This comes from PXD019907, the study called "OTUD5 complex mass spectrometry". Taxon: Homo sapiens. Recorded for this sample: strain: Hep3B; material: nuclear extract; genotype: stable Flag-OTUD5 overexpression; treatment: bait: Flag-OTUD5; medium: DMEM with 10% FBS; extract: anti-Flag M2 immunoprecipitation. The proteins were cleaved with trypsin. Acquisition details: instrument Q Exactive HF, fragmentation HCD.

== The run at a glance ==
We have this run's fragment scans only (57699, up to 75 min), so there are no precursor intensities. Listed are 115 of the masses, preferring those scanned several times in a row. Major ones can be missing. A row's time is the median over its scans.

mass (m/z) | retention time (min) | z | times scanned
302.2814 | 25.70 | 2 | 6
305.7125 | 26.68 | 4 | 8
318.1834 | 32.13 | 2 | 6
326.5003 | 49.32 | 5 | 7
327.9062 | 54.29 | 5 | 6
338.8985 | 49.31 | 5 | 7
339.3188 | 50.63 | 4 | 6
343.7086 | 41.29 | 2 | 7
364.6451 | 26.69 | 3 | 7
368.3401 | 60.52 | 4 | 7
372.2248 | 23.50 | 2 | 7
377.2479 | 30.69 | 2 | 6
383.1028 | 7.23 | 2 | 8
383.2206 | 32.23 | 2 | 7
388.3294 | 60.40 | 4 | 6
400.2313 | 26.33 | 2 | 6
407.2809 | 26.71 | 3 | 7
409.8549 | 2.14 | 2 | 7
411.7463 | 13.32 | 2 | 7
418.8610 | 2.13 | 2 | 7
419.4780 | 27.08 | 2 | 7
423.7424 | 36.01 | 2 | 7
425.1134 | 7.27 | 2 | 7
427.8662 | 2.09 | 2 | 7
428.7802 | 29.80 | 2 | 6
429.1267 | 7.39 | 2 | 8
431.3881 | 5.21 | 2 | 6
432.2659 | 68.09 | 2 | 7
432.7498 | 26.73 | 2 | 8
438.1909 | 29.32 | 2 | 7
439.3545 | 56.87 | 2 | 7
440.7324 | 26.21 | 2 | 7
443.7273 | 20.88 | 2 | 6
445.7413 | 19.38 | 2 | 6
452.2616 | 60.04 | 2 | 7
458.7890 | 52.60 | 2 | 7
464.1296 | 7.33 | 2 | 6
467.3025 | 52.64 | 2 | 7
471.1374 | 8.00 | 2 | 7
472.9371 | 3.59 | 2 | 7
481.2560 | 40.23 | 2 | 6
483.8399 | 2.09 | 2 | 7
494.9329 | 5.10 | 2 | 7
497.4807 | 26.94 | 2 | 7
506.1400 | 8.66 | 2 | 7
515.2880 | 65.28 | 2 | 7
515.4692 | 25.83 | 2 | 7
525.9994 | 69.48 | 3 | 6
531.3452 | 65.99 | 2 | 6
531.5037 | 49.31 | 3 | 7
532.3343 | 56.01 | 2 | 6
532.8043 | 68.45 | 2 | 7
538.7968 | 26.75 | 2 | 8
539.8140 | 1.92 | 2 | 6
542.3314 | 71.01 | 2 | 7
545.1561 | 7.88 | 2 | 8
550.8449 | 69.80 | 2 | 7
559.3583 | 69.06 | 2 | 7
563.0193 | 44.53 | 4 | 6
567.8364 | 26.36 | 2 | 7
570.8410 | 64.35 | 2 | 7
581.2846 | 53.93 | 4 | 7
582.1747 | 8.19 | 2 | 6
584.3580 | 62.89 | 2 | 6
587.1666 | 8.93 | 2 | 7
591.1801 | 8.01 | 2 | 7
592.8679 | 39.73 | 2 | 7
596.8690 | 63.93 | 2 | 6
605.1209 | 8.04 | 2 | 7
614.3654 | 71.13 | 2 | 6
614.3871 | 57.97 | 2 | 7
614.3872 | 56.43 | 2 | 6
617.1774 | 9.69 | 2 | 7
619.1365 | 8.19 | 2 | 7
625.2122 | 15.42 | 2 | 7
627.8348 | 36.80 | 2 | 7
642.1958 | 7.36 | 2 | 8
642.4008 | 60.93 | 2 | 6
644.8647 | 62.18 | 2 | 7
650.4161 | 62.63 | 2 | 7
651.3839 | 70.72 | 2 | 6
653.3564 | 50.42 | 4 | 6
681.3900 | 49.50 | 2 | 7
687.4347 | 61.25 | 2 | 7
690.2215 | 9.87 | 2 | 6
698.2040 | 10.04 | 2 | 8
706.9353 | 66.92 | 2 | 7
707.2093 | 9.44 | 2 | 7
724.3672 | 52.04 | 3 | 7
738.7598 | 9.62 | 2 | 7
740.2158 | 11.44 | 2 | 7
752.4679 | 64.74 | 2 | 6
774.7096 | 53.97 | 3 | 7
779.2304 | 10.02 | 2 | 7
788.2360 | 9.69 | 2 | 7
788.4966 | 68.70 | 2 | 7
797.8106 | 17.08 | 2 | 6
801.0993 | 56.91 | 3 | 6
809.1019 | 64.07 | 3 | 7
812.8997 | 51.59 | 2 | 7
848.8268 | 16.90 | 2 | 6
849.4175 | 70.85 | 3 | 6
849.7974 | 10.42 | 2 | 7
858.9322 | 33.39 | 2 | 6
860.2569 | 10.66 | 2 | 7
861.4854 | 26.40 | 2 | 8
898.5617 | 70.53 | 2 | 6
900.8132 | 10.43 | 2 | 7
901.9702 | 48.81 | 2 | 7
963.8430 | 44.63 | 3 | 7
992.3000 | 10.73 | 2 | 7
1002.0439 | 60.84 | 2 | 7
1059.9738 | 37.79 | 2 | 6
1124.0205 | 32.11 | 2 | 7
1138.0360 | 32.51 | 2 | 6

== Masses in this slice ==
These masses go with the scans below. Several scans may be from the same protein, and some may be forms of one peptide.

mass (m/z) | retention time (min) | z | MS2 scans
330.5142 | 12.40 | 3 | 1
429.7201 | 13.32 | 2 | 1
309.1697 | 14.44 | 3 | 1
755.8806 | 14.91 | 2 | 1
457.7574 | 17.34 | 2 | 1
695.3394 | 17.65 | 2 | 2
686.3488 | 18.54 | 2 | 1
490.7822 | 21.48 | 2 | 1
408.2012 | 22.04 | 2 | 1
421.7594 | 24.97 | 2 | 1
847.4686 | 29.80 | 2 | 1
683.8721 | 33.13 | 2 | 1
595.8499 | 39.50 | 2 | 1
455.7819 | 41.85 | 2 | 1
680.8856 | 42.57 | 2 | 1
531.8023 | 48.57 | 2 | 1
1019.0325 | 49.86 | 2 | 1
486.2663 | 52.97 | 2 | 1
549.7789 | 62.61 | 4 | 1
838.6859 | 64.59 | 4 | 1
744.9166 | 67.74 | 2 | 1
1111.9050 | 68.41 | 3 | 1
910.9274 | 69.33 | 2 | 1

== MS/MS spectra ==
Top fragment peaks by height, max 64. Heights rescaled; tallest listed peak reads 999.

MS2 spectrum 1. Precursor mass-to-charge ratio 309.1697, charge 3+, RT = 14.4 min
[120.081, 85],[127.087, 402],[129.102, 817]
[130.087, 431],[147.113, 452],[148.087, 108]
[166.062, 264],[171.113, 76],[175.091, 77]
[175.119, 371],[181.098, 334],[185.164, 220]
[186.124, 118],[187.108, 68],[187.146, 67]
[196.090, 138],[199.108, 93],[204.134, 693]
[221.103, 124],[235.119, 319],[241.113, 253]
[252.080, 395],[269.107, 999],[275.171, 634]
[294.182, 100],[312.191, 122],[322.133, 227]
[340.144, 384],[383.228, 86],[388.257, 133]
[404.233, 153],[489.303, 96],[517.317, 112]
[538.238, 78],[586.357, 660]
Candidate sequences:
1) AMHPTLAGK: 0.99
Ions assigned: y1 +K = 147.11; y2 +G = 204.13; y3 +A = 275.17; y4 +L = 388.26; y5 +T = 489.30; y6 +P = 586.36; b3 +AMH = 340.14; y1-H2O = 129.10; y1-NH3 = 130.09; y2-H2O = 186.12; y2-NH3 = 187.11; b3-H2O = 322.13; a2 = 175.09; internal PT-CO = 171.11; internal PT-H2O = 181.10; internal PT = 199.11; internal HP = 235.12; internal MH-CO = 241.11; internal MH = 269.11; internal PTL-H2O = 294.18; internal PTL = 312.19; internal PTLA = 383.23

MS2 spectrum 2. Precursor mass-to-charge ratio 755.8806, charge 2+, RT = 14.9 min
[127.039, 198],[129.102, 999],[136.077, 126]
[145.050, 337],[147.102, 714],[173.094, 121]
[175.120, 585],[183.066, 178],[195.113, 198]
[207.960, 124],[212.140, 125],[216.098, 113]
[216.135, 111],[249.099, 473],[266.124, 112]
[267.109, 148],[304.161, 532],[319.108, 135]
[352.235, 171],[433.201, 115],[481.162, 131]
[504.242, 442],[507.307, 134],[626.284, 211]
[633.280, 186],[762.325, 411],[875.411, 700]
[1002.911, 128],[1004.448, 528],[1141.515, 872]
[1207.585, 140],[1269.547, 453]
Candidate sequences:
1) KLQHELEEAEER: 0.99
Ions assigned: y1 +R = 175.12; y2 +E = 304.16; y3 +E = 433.20; y4 +A = 504.24; y5 +E = 633.28; y6 +E = 762.33; y7 +L = 875.41; y8 +E = 1004.45; y9 +H = 1141.52; y10 +Q = 1269.55; b4 = 507.31; b10 = 1207.59; y10-H2O 2+ = 626.28; b3-H2O = 352.24; internal HE-H2O = 249.10; internal QH = 266.12; internal HE = 267.11

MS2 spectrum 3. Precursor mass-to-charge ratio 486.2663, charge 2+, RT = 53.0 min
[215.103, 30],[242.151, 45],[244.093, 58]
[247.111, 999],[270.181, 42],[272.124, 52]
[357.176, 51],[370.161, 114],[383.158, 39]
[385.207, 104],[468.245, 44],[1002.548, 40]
Candidate sequences:
1) IQDVGLVPM: 0.65
Ions assigned: y2 +PM = 247.11; b2 +IQ = 242.15; b3 +D = 357.18; internal DV = 215.10; internal QD = 244.09; internal VGL = 270.18; internal DVG = 272.12; internal DVGL = 385.21

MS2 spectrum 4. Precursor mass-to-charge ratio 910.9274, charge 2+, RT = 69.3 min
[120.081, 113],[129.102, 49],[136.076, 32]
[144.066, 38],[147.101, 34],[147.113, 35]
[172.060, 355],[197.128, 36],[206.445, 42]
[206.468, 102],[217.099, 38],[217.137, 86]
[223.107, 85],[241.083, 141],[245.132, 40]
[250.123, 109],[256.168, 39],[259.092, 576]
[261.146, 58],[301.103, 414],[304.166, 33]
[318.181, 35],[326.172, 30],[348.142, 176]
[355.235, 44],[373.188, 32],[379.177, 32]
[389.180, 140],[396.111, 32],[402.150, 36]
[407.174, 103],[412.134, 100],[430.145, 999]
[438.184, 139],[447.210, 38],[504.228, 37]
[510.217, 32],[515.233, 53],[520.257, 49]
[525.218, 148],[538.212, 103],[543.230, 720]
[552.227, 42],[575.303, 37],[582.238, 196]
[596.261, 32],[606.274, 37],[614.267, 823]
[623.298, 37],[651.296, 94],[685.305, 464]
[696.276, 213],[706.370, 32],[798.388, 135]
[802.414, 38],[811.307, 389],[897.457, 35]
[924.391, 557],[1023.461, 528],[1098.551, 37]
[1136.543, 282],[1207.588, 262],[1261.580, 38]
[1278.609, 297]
Candidate sequences: no reliable match

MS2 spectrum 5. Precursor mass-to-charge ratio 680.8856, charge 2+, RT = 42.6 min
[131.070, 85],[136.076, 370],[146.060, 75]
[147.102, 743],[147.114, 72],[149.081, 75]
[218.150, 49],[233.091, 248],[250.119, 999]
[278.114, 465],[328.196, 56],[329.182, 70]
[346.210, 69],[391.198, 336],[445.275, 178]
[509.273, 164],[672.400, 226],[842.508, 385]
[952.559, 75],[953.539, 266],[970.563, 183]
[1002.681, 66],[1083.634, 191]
Candidate sequences:
1) NYIQGINLVQAK: 0.99
Ions assigned: y1 +K = 147.11; y2 +A = 218.15; y3 +Q = 346.21; y4 +V = 445.28; y6 +NL = 672.40; y8 +GI = 842.51; y9 +Q = 970.56; y10 +I = 1083.63; b2 +NY = 278.11; b3 +I = 391.20; y3-NH3 = 329.18; y6-NH3 2+ = 328.20; y9-NH3 = 953.54; a2 = 250.12; imm Y = 136.08

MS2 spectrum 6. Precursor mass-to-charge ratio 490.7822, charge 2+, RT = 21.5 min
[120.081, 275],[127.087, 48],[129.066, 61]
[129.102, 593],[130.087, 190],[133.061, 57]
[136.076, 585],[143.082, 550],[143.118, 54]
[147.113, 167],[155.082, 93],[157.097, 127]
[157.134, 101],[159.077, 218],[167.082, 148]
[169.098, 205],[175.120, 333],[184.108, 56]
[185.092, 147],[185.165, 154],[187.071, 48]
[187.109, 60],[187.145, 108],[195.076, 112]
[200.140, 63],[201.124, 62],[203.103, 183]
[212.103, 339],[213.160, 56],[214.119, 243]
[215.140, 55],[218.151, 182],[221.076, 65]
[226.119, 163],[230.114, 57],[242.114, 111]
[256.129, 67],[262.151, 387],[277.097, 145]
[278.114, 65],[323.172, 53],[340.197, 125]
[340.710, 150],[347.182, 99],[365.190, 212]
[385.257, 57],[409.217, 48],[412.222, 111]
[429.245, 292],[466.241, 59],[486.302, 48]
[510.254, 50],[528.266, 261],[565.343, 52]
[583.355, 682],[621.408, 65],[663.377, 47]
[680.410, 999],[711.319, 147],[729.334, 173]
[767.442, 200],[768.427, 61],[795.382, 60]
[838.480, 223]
Candidate sequences:
1) AAASPPTPIR: 0.99
Ions assigned: y1 +R = 175.12; y3 +PI = 385.26; y4 +T = 486.30; y5 +P = 583.36; y6 +P = 680.41; y6 2+ = 340.71; y7 +S = 767.44; y8 +A = 838.48; b2 +AA = 143.08; b3 +A = 214.12; y5-H2O = 565.34; y6-NH3 = 663.38; internal AAS-H2O = 212.10; internal AAS = 230.11; internal ASP = 256.13

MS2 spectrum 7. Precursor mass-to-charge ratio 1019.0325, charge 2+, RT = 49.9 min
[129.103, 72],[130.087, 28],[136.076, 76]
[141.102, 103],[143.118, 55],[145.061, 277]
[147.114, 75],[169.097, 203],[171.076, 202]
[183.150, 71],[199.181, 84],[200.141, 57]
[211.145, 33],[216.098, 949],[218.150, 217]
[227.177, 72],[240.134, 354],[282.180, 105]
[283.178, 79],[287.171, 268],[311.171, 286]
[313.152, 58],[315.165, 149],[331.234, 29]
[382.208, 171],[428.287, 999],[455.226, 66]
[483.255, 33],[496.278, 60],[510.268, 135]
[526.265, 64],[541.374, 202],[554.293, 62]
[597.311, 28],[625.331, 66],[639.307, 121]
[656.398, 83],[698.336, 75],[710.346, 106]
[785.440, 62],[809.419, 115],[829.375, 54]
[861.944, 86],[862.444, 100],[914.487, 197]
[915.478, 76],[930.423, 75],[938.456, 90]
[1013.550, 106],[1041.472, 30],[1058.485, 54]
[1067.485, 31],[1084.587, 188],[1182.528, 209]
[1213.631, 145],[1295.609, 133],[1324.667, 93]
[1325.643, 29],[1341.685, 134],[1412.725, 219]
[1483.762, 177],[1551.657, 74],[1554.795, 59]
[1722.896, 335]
Candidate sequences:
1) SGAVPAAAAQEAVEEDIPIAK: 0.99
Ions assigned: y1 +K = 147.11; y2 +A = 218.15; y3 +I = 331.23; y4 +P = 428.29; y5 +I = 541.37; y6 +D = 656.40; y7 +E = 785.44; y8 +E = 914.49; y9 +V = 1013.55; y10 +A = 1084.59; y11 +E = 1213.63; y12 +Q = 1341.69; y13 +A = 1412.73; y14 +A = 1483.76; y15 +A = 1554.80; y17 +PA = 1722.90; y17 2+ = 861.94; b2 +SG = 145.06; b3 +A = 216.10; b4 +V = 315.17; b6 +PA = 483.26; b7 +A = 554.29; b8 +A = 625.33; y1-H2O = 129.10; y1-NH3 = 130.09; y2-H2O = 200.14; y12-NH3 = 1324.67; a4 = 287.17; internal PA-CO = 141.10; internal PA = 169.10; internal IP-CO = 183.15; internal IP = 211.15; internal PAA = 240.13; internal PIA = 282.18; internal PAAA = 311.17; internal PAAAA = 382.21; internal PAAAAQ = 510.27; y17 2+ isotope = 862.44

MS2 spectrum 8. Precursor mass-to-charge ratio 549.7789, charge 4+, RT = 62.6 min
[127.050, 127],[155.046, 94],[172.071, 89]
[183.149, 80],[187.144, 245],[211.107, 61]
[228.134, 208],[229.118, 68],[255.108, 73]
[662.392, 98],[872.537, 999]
Candidate sequences:
1) AVGAGFC[+57.0215]DGLGFGDNTKAAVIR: 0.30
Ions assigned: y8 = 872.54; b3 +AVG = 228.13

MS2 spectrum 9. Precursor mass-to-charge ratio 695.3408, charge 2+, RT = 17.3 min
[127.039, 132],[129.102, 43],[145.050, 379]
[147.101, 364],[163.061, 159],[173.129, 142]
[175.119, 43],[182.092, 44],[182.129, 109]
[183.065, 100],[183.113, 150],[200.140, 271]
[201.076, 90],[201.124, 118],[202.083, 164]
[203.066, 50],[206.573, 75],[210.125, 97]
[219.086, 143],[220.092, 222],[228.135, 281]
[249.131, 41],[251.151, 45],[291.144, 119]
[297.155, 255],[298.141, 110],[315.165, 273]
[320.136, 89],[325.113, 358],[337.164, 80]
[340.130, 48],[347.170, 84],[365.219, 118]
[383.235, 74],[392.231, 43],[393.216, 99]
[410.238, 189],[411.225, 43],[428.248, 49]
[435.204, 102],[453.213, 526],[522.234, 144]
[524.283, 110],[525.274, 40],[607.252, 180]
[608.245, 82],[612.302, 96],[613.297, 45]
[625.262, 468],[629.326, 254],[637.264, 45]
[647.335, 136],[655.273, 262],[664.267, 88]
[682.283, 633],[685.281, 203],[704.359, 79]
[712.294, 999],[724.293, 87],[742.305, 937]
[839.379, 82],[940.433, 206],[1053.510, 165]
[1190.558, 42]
Candidate sequences:
1) QAHLTNQYMQR: 0.90
Ions assigned: y1 +R = 175.12; y6 = 839.38; y7 +T = 940.43; y8 +L = 1053.51; y9 +H = 1190.56; b3 +QAH = 337.16; b2-H2O = 182.09; b3-NH3 = 320.14; b6-H2O = 647.34

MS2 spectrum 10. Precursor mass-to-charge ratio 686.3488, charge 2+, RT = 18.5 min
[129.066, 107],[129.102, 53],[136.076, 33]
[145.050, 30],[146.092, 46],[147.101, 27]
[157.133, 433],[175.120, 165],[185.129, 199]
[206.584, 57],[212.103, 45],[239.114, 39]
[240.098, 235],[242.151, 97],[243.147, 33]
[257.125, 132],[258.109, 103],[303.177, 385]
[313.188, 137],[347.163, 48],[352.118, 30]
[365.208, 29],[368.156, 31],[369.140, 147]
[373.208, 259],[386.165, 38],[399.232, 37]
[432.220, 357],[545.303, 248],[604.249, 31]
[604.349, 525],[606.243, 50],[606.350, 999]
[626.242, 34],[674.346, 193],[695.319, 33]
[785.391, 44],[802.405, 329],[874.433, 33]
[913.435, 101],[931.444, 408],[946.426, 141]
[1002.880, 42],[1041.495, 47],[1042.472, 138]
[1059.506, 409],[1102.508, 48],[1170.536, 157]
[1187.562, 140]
Candidate sequences:
1) ALQQEQEIEQR: 0.99
Ions assigned: y1 +R = 175.12; y2 +Q = 303.18; y3 +E = 432.22; y4 +I = 545.30; y5 +E = 674.35; y6 +Q = 802.41; y7 +E = 931.44; y8 +Q = 1059.51; y9 +Q = 1187.56; b2 +AL = 185.13; b3 +Q = 313.19; y7-H2O = 913.44; y8-H2O = 1041.50; y8-NH3 = 1042.47; y9-NH3 = 1170.54; a2 = 157.13; internal QE-H2O = 240.10; internal LQ = 242.15; internal QQ = 257.13; internal QE = 258.11; internal QQE-H2O = 368.16; internal QQE = 386.17

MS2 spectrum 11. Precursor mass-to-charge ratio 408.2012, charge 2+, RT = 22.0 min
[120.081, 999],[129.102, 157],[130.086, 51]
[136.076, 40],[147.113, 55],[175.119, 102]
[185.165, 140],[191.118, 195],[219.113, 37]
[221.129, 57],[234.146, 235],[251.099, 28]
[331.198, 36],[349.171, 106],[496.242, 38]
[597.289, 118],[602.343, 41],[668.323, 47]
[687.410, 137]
Candidate sequences:
1) FATFDSK: 0.99
Ions assigned: y1 +K = 147.11; y2 +S = 234.15; y3 +D = 349.17; y4 +F = 496.24; y5 +T = 597.29; y6 +A = 668.32; b2 +FA = 219.11; y1-H2O = 129.10; y1-NH3 = 130.09; a2 = 191.12; imm F = 120.08

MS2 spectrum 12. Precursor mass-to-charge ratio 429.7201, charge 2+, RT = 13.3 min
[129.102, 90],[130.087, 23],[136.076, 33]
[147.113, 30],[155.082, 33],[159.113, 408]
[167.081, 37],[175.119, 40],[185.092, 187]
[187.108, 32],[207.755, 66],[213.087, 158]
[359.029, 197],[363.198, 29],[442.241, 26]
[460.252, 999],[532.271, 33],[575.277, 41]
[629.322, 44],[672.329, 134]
Candidate sequences:
1) SVPDPSTR: 0.99
Ions assigned: y1 +R = 175.12; y3 +ST = 363.20; y4 +P = 460.25; y5 +D = 575.28; y6 +P = 672.33; b2 +SV = 187.11; y4-H2O = 442.24; a2 = 159.11; internal PS-H2O = 167.08; internal PS = 185.09; internal PD = 213.09

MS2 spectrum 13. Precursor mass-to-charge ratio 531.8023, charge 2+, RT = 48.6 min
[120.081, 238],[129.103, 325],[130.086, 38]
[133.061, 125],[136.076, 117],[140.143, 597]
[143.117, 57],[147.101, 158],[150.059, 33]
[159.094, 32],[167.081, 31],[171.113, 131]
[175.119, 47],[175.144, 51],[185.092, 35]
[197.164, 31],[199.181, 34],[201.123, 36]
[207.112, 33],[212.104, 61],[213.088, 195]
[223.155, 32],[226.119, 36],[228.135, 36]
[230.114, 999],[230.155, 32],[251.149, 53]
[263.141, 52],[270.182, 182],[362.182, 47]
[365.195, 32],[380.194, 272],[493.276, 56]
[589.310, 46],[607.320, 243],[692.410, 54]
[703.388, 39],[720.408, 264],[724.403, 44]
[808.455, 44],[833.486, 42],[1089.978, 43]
Candidate sequences:
1) ELHINLIPN: 0.99
Ions assigned: y1 +N = 133.06; y2 +P = 230.11; b3 +ELH = 380.19; b4 +I = 493.28; b5 +N = 607.32; b6 +L = 720.41; b7 +I = 833.49; y2-H2O = 212.10; y2-NH3 = 213.09; b3-H2O = 362.18; b5-H2O = 589.31; a6 = 692.41; internal LH-CO = 223.16; internal IN = 228.14; internal LH = 251.15; internal HIN = 365.20

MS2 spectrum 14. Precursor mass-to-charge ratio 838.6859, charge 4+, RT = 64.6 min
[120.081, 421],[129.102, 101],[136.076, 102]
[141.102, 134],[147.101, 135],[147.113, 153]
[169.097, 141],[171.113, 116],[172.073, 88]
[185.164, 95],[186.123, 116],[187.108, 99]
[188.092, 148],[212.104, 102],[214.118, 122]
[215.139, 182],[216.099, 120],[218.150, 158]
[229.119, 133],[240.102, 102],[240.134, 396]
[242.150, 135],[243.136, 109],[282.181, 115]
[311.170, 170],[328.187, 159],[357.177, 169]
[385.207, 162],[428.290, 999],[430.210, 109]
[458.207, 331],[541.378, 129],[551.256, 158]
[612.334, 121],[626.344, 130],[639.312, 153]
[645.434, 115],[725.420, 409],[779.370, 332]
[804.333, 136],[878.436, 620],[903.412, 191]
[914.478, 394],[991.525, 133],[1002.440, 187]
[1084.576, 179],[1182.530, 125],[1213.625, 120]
Candidate sequences:
1) IQDVGLVPMGGVM[+15.9949]SGAVPAAAAQEAVEEDIPIAK as its M+2 isotope: 0.35
2) IQDVGLVPM[+15.9949]GGVMSGAVPAAAAQEAVEEDIPIAK as its M+2 isotope: 0.30
3) IQDVGLVPMGGVMSGAVP[+15.9949]AAAAQEAVEEDIPIAK as its M+2 isotope: 0.10
4) IQDVGLVP[+15.9949]MGGVMSGAVPAAAAQEAVEEDIPIAK as its M+2 isotope: 0.10
Localization is not certain.
Ions assigned for the first candidate: y1 +K = 147.11; y2 +A = 218.15; y4 +PI = 428.29; y5 +I = 541.38; y8 +EED = 914.48; y10 +AV = 1084.58; y11 +E = 1213.63; b2 +IQ = 242.15; b3 +D = 357.18; b6 +VGL = 626.34; b7 +V = 725.42; y1-H2O = 129.10; internal GGV = 214.12; internal SGA = 216.10; internal PAA = 240.13; internal PIA = 282.18; internal PAAA = 311.17; internal DVGL = 385.21

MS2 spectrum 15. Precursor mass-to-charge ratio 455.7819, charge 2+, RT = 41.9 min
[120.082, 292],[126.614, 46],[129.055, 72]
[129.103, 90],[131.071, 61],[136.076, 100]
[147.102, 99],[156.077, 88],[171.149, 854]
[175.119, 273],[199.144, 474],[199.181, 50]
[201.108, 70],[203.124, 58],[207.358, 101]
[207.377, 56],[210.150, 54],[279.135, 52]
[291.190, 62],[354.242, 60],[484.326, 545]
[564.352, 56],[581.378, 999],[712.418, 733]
Candidate sequences:
1) VVMPPLVR: 0.98
Ions assigned: y1 +R = 175.12; y4 +PLV = 484.33; y5 +P = 581.38; y5 2+ = 291.19; y6 +M = 712.42; b2 +VV = 199.14; y5-NH3 = 564.35; a2 = 171.15

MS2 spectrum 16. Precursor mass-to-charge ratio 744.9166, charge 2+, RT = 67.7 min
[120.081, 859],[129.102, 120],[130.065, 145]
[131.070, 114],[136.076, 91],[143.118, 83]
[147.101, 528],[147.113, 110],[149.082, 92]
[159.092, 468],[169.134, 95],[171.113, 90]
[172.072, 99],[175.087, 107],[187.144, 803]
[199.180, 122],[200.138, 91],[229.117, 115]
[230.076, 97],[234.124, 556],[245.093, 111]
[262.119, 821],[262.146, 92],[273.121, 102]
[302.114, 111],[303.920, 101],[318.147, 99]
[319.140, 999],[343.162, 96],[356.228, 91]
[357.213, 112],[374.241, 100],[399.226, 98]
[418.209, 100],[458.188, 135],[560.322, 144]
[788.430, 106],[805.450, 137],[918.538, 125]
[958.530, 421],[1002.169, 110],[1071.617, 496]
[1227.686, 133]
Candidate sequences:
1) NFGVLGLDLWQVK: 0.99
Ions assigned: y1 +K = 147.11; y3 +QV = 374.24; y4 +W = 560.32; y6 +DL = 788.43; y8 +GL = 958.53; y9 +L = 1071.62; b2 +NF = 262.12; b3 +G = 319.14; b4 +V = 418.21; y1-H2O = 129.10; y3-H2O = 356.23; y3-NH3 = 357.21; b2-NH3 = 245.09; b3-NH3 = 302.11; a2 = 234.12; internal LG-CO = 143.12; internal LG = 171.11; internal LD = 229.12; internal LGLD = 399.23; imm F = 120.08; imm W = 159.09

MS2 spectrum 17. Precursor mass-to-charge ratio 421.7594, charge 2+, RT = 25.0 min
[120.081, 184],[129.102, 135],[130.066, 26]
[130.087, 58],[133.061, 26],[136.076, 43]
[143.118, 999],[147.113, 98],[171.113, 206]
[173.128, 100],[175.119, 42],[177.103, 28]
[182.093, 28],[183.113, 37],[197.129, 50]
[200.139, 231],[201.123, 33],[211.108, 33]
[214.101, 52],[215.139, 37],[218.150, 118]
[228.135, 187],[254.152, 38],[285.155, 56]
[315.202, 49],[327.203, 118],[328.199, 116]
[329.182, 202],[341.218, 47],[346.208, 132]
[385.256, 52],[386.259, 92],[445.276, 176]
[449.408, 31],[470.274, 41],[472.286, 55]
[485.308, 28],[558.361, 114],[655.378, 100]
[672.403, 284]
Against scan 5, the neutral mass is about 518.25 Da lighter. Shared peaks include scan 5's y1, y2, y3, y4 and y6.
Candidate sequences:
1) GINLVQAK: 0.99
Ions assigned: y1 +K = 147.11; y2 +A = 218.15; y3 +Q = 346.21; y4 +V = 445.28; y5 +L = 558.36; y6 +N = 672.40; b2 +GI = 171.11; b3 +N = 285.16; y1-H2O = 129.10; y1-NH3 = 130.09; y2-H2O = 200.14; y2-NH3 = 201.12; y3-H2O = 328.20; y3-NH3 = 329.18; y6-NH3 = 655.38; a2 = 143.12; internal IN = 228.14; internal NLV = 327.20; internal INL = 341.22

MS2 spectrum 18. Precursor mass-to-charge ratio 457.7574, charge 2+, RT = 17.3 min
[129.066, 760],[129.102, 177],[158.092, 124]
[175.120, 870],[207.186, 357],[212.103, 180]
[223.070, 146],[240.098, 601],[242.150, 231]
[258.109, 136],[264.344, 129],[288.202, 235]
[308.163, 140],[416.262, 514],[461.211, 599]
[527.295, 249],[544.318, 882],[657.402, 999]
Candidate sequences:
1) EQLQQLR: 0.55
2) QELQQLR: 0.30
More than one peptide fits the precursor and some of the fragments.
Ions assigned for the first candidate: y1 +R = 175.12; y2 +L = 288.20; y3 +Q = 416.26; y4 +Q = 544.32; y5 +L = 657.40; b2 +EQ = 258.11; y1-NH3 = 158.09; y4-NH3 = 527.30; b2-H2O = 240.10; internal QL = 242.15

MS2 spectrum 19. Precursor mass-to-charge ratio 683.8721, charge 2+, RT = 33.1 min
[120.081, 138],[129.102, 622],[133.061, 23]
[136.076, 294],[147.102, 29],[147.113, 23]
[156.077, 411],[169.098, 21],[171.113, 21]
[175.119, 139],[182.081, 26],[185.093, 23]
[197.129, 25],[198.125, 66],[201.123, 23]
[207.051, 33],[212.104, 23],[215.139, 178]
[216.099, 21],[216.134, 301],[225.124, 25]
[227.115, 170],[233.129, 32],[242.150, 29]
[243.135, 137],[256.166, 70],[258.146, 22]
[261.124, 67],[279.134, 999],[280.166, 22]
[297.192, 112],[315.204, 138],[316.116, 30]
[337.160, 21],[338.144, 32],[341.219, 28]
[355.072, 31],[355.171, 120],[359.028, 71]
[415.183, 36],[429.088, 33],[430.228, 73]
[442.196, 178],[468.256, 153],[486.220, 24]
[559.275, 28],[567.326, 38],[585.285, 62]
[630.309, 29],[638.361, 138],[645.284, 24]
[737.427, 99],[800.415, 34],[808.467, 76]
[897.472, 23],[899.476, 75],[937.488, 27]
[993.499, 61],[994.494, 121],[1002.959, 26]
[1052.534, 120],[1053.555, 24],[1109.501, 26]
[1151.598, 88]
Candidate sequences:
1) SKVDEAVAVLQAH: 0.99
Ions assigned: y1 +H = 156.08; y2 +A = 227.12; y3 +Q = 355.17; y4 +L = 468.26; y5 +V = 567.33; y6 +A = 638.36; y7 +V = 737.43; y8 +A = 808.47; y10 +DE = 1052.53; y11 +V = 1151.60; b2 +SK = 216.13; b3 +V = 315.20; b4 +D = 430.23; b5 +E = 559.28; b6 +A = 630.31; b8 +VA = 800.42; b9 +V = 899.48; y3-H2O = 337.16; y3-NH3 = 338.14; b2-H2O = 198.13; b3-H2O = 297.19; internal AVA = 242.15; internal DEA = 316.12; internal VLQ = 341.22; internal VDEA = 415.18

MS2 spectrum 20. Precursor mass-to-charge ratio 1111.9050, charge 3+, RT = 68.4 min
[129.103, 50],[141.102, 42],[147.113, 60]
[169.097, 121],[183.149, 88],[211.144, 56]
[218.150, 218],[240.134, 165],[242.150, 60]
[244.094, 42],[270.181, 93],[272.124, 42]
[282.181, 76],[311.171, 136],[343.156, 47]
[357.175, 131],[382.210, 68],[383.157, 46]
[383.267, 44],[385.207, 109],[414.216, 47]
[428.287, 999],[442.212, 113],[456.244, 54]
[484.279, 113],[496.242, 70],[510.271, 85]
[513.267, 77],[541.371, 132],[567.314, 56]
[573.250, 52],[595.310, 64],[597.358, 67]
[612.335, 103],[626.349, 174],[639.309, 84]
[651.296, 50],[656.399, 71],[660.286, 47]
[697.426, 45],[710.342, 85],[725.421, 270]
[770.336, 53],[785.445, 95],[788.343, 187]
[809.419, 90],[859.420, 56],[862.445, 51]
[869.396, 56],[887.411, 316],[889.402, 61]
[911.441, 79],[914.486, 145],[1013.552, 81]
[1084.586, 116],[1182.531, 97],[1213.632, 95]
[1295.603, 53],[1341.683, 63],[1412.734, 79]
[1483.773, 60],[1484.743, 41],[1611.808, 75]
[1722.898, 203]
Against scan 7, the neutral mass is about 1296.64 Da heavier. The peaks in common include that scan's y8, y9, y10, y11, y12, y13, y14 and y17. Moved by the same mass: that scan's b4 to 1611.81 (b17 here).
Candidate sequences:
1) IQDVGLVPMGGVMSGAVPAAAAQEAVEEDIPIAK: 0.99
Ions assigned: y1 +K = 147.11; y2 +A = 218.15; y4 +PI = 428.29; y5 +I = 541.37; y6 +D = 656.40; y7 +E = 785.45; y8 +E = 914.49; y9 +V = 1013.55; y10 +A = 1084.59; y11 +E = 1213.63; y12 +Q = 1341.68; y13 +A = 1412.73; y14 +A = 1483.77; y17 +PAA = 1722.90; b2 +IQ = 242.15; b3 +D = 357.18; b4 +V = 456.24; b5 +G = 513.27; b6 +L = 626.35; b7 +V = 725.42; b17 = 1611.81; y1-H2O = 129.10; b5-NH3 = 496.24; a7 = 697.43; internal PA-CO = 141.10; internal PA = 169.10; internal IP-CO = 183.15; internal IP = 211.14; internal PAA = 240.13; internal QD = 244.09; internal VGL = 270.18; internal DVG = 272.12; internal PIA = 282.18; internal PAAA = 311.17; internal PAAAA = 382.21; internal DVGL = 385.21; internal PMGGV = 442.21; internal PAAAAQ = 510.27; internal PMGGVM = 573.25

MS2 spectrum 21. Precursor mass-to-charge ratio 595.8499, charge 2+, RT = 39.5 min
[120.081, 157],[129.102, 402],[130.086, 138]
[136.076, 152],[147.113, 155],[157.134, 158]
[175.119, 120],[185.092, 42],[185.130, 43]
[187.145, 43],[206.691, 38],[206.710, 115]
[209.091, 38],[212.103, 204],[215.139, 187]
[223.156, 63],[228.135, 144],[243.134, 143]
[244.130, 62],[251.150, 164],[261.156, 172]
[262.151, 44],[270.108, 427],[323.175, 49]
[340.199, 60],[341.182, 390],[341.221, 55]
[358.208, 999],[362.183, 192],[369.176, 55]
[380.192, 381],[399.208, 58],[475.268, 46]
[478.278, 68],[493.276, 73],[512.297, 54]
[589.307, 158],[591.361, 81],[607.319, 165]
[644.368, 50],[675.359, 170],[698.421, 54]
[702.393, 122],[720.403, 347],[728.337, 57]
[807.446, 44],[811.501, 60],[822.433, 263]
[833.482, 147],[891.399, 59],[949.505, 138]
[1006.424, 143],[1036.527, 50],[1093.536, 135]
Compared with scan 13, this peptide measures about 128.10 Da heavier. Shared peaks include scan 13's b3, b4, b5, b6 and b7. Moved by the same mass: scan 13's y1 to 261.16 (y2 here), y2 to 358.21 (y3 here).
Candidate sequences:
1) ELHINLIPNK: 0.99
Ions assigned: y1 +K = 147.11; y2 +N = 261.16; y3 +P = 358.21; y6 +NLI = 698.42; y7 +I = 811.50; b2 +EL = 243.13; b3 +H = 380.19; b4 +I = 493.28; b5 +N = 607.32; b6 +L = 720.40; b7 +I = 833.48; y1-H2O = 129.10; y1-NH3 = 130.09; y2-NH3 = 244.13; y3-H2O = 340.20; y3-NH3 = 341.18; b3-H2O = 362.18; b4-H2O = 475.27; b5-H2O = 589.31; b6-H2O = 702.39; a2 = 215.14; internal PN = 212.10; internal LH-CO = 223.16; internal IN = 228.14; internal LH = 251.15; internal LHIN = 478.28

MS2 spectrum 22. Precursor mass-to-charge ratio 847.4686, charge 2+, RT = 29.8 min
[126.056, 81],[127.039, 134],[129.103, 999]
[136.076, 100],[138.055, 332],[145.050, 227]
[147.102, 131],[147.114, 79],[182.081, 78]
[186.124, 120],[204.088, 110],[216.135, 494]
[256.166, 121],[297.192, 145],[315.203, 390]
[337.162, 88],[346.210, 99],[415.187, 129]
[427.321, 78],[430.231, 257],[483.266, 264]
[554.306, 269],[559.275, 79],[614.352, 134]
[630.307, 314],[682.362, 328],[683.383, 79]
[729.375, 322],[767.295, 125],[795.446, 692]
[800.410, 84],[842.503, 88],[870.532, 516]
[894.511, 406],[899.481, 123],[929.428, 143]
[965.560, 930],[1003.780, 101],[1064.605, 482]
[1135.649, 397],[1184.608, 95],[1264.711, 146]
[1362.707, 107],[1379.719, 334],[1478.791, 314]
Against scan 19, this peptide measures about 327.19 Da heavier. The peaks in common include scan 19's b2, b3, b4, b5, b6, b8 and b9. Shifted by that mass: scan 19's y1 to 483.27 (y4 here), y2 to 554.31 (y5 here), y3 to 682.36 (y6 here), y4 to 795.45 (y7 here), y5 to 894.51 (y8 here).
Candidate sequences:
1) SKVDEAVAVLQAHQAK: 0.99
Ions assigned: y1 +K = 147.11; y3 +QA = 346.21; y4 +H = 483.27; y5 +A = 554.31; y6 +Q = 682.36; y7 +L = 795.45; y8 +V = 894.51; y9 +A = 965.56; y10 +V = 1064.61; y11 +A = 1135.65; y12 +E = 1264.71; y13 +D = 1379.72; y14 +V = 1478.79; b2 +SK = 216.14; b3 +V = 315.20; b4 +D = 430.23; b5 +E = 559.28; b6 +A = 630.31; b7 +V = 729.38; b8 +A = 800.41; b9 +V = 899.48; y1-H2O = 129.10; y13-NH3 = 1362.71; b3-H2O = 297.19; internal QAH = 337.16

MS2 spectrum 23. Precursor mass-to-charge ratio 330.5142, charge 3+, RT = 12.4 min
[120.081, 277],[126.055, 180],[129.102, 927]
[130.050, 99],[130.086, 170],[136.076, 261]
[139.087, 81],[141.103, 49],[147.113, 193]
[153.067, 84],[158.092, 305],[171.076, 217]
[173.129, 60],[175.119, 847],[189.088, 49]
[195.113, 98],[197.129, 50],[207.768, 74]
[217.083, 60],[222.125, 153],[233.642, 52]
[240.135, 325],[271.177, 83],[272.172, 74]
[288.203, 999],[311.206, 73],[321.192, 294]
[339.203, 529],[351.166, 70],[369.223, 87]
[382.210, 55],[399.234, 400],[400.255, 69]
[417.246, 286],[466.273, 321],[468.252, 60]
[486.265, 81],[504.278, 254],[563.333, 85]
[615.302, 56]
Candidate sequences:
1) EKVESELR: 0.90
Ions assigned: y1 +R = 175.12; y2 +L = 288.20; y3 +E = 417.25; y4 +S = 504.28; y1-NH3 = 158.09; y2-NH3 = 271.18; y3-H2O = 399.23; y4-H2O = 486.27; b2-H2O = 240.14; b3-H2O = 339.20; internal ES-CO = 189.09; internal ES = 217.08

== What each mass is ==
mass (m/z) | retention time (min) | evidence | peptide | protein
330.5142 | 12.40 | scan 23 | EKVESELR | YWHAQ
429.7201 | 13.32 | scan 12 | SVPDPSTR | TMEM109
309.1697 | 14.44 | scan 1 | AMHPTLAGK | PABPC1 (or a close relative)
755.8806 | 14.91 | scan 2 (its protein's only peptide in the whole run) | KLQHELEEAEER | MYH2 (or a close relative) (rests on one peptide)
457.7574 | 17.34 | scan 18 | EQLQQLR (uncertain) | -
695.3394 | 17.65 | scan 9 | QAHLTNQYMQR | PABPC1
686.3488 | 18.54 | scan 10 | ALQQEQEIEQR | GATAD2A (or a close relative)
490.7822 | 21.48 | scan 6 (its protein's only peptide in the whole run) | AAASPPTPIR | PSRC1 (rests on one peptide)
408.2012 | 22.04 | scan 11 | FATFDSK | CASQ1
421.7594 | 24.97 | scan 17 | GINLVQAK | MRPL12
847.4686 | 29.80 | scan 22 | SKVDEAVAVLQAHQAK | PABPC1 (or a close relative)
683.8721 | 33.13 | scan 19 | SKVDEAVAVLQAH | PABPC1 (or a close relative)
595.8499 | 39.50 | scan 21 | ELHINLIPNK | HSP90AA1 (or a close relative)
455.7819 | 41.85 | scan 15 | VVMPPLVR | GATAD2A
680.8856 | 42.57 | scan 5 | NYIQGINLVQAK | MRPL12
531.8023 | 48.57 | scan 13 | ELHINLIPN | HSP90AA1 (or a close relative)
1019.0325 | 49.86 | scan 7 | SGAVPAAAAQEAVEEDIPIAK | MRPL12
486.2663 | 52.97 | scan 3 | IQDVGLVPM (uncertain) | MRPL12, if the peptide is right
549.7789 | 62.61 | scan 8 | AVGAGFC[+57.0215]DGLGFGDNTKAAVIR (only a guess) | GPD1, if the peptide is right
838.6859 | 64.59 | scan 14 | IQDVGLVPMGGVM[+15.9949]SGAVPAAAAQEAVEEDIPIAK as its M+2 isotope (site uncertain) | MRPL12
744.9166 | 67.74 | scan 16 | NFGVLGLDLWQVK | CALR
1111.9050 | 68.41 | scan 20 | IQDVGLVPMGGVMSGAVPAAAAQEAVEEDIPIAK | MRPL12
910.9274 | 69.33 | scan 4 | no label | -

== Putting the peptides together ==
- Scans 1, 9, 19 and 22: 4 peptides of Polyadenylate-binding protein 1 (PABPC1, P11940). These scans cover residues 375-385, 572-580 and 605-620 of its 636 residues. 3 of the peptides could also come from a close relative.
- Scans 5, 7, 14, 17 and 20: 4 peptides of Large ribosomal subunit protein bL12m (MRPL12, P52815). These scans cover residues 92-125 and 151-162 of its 198 residues. Scan 3 may belong here too.
- Scans 10 and 15: 2 peptides of Transcriptional repressor p66-alpha (GATAD2A, Q86YP4). These scans cover residues 242-249 and 465-475 of its 633 residues. 1 of the peptides could also come from a close relative.
- Scans 13 and 21: 2 peptides of Heat shock protein HSP 90-alpha (HSP90AA1, P07900). These scans cover residues 75-84 of its 732 residues. Each could also come from a close relative.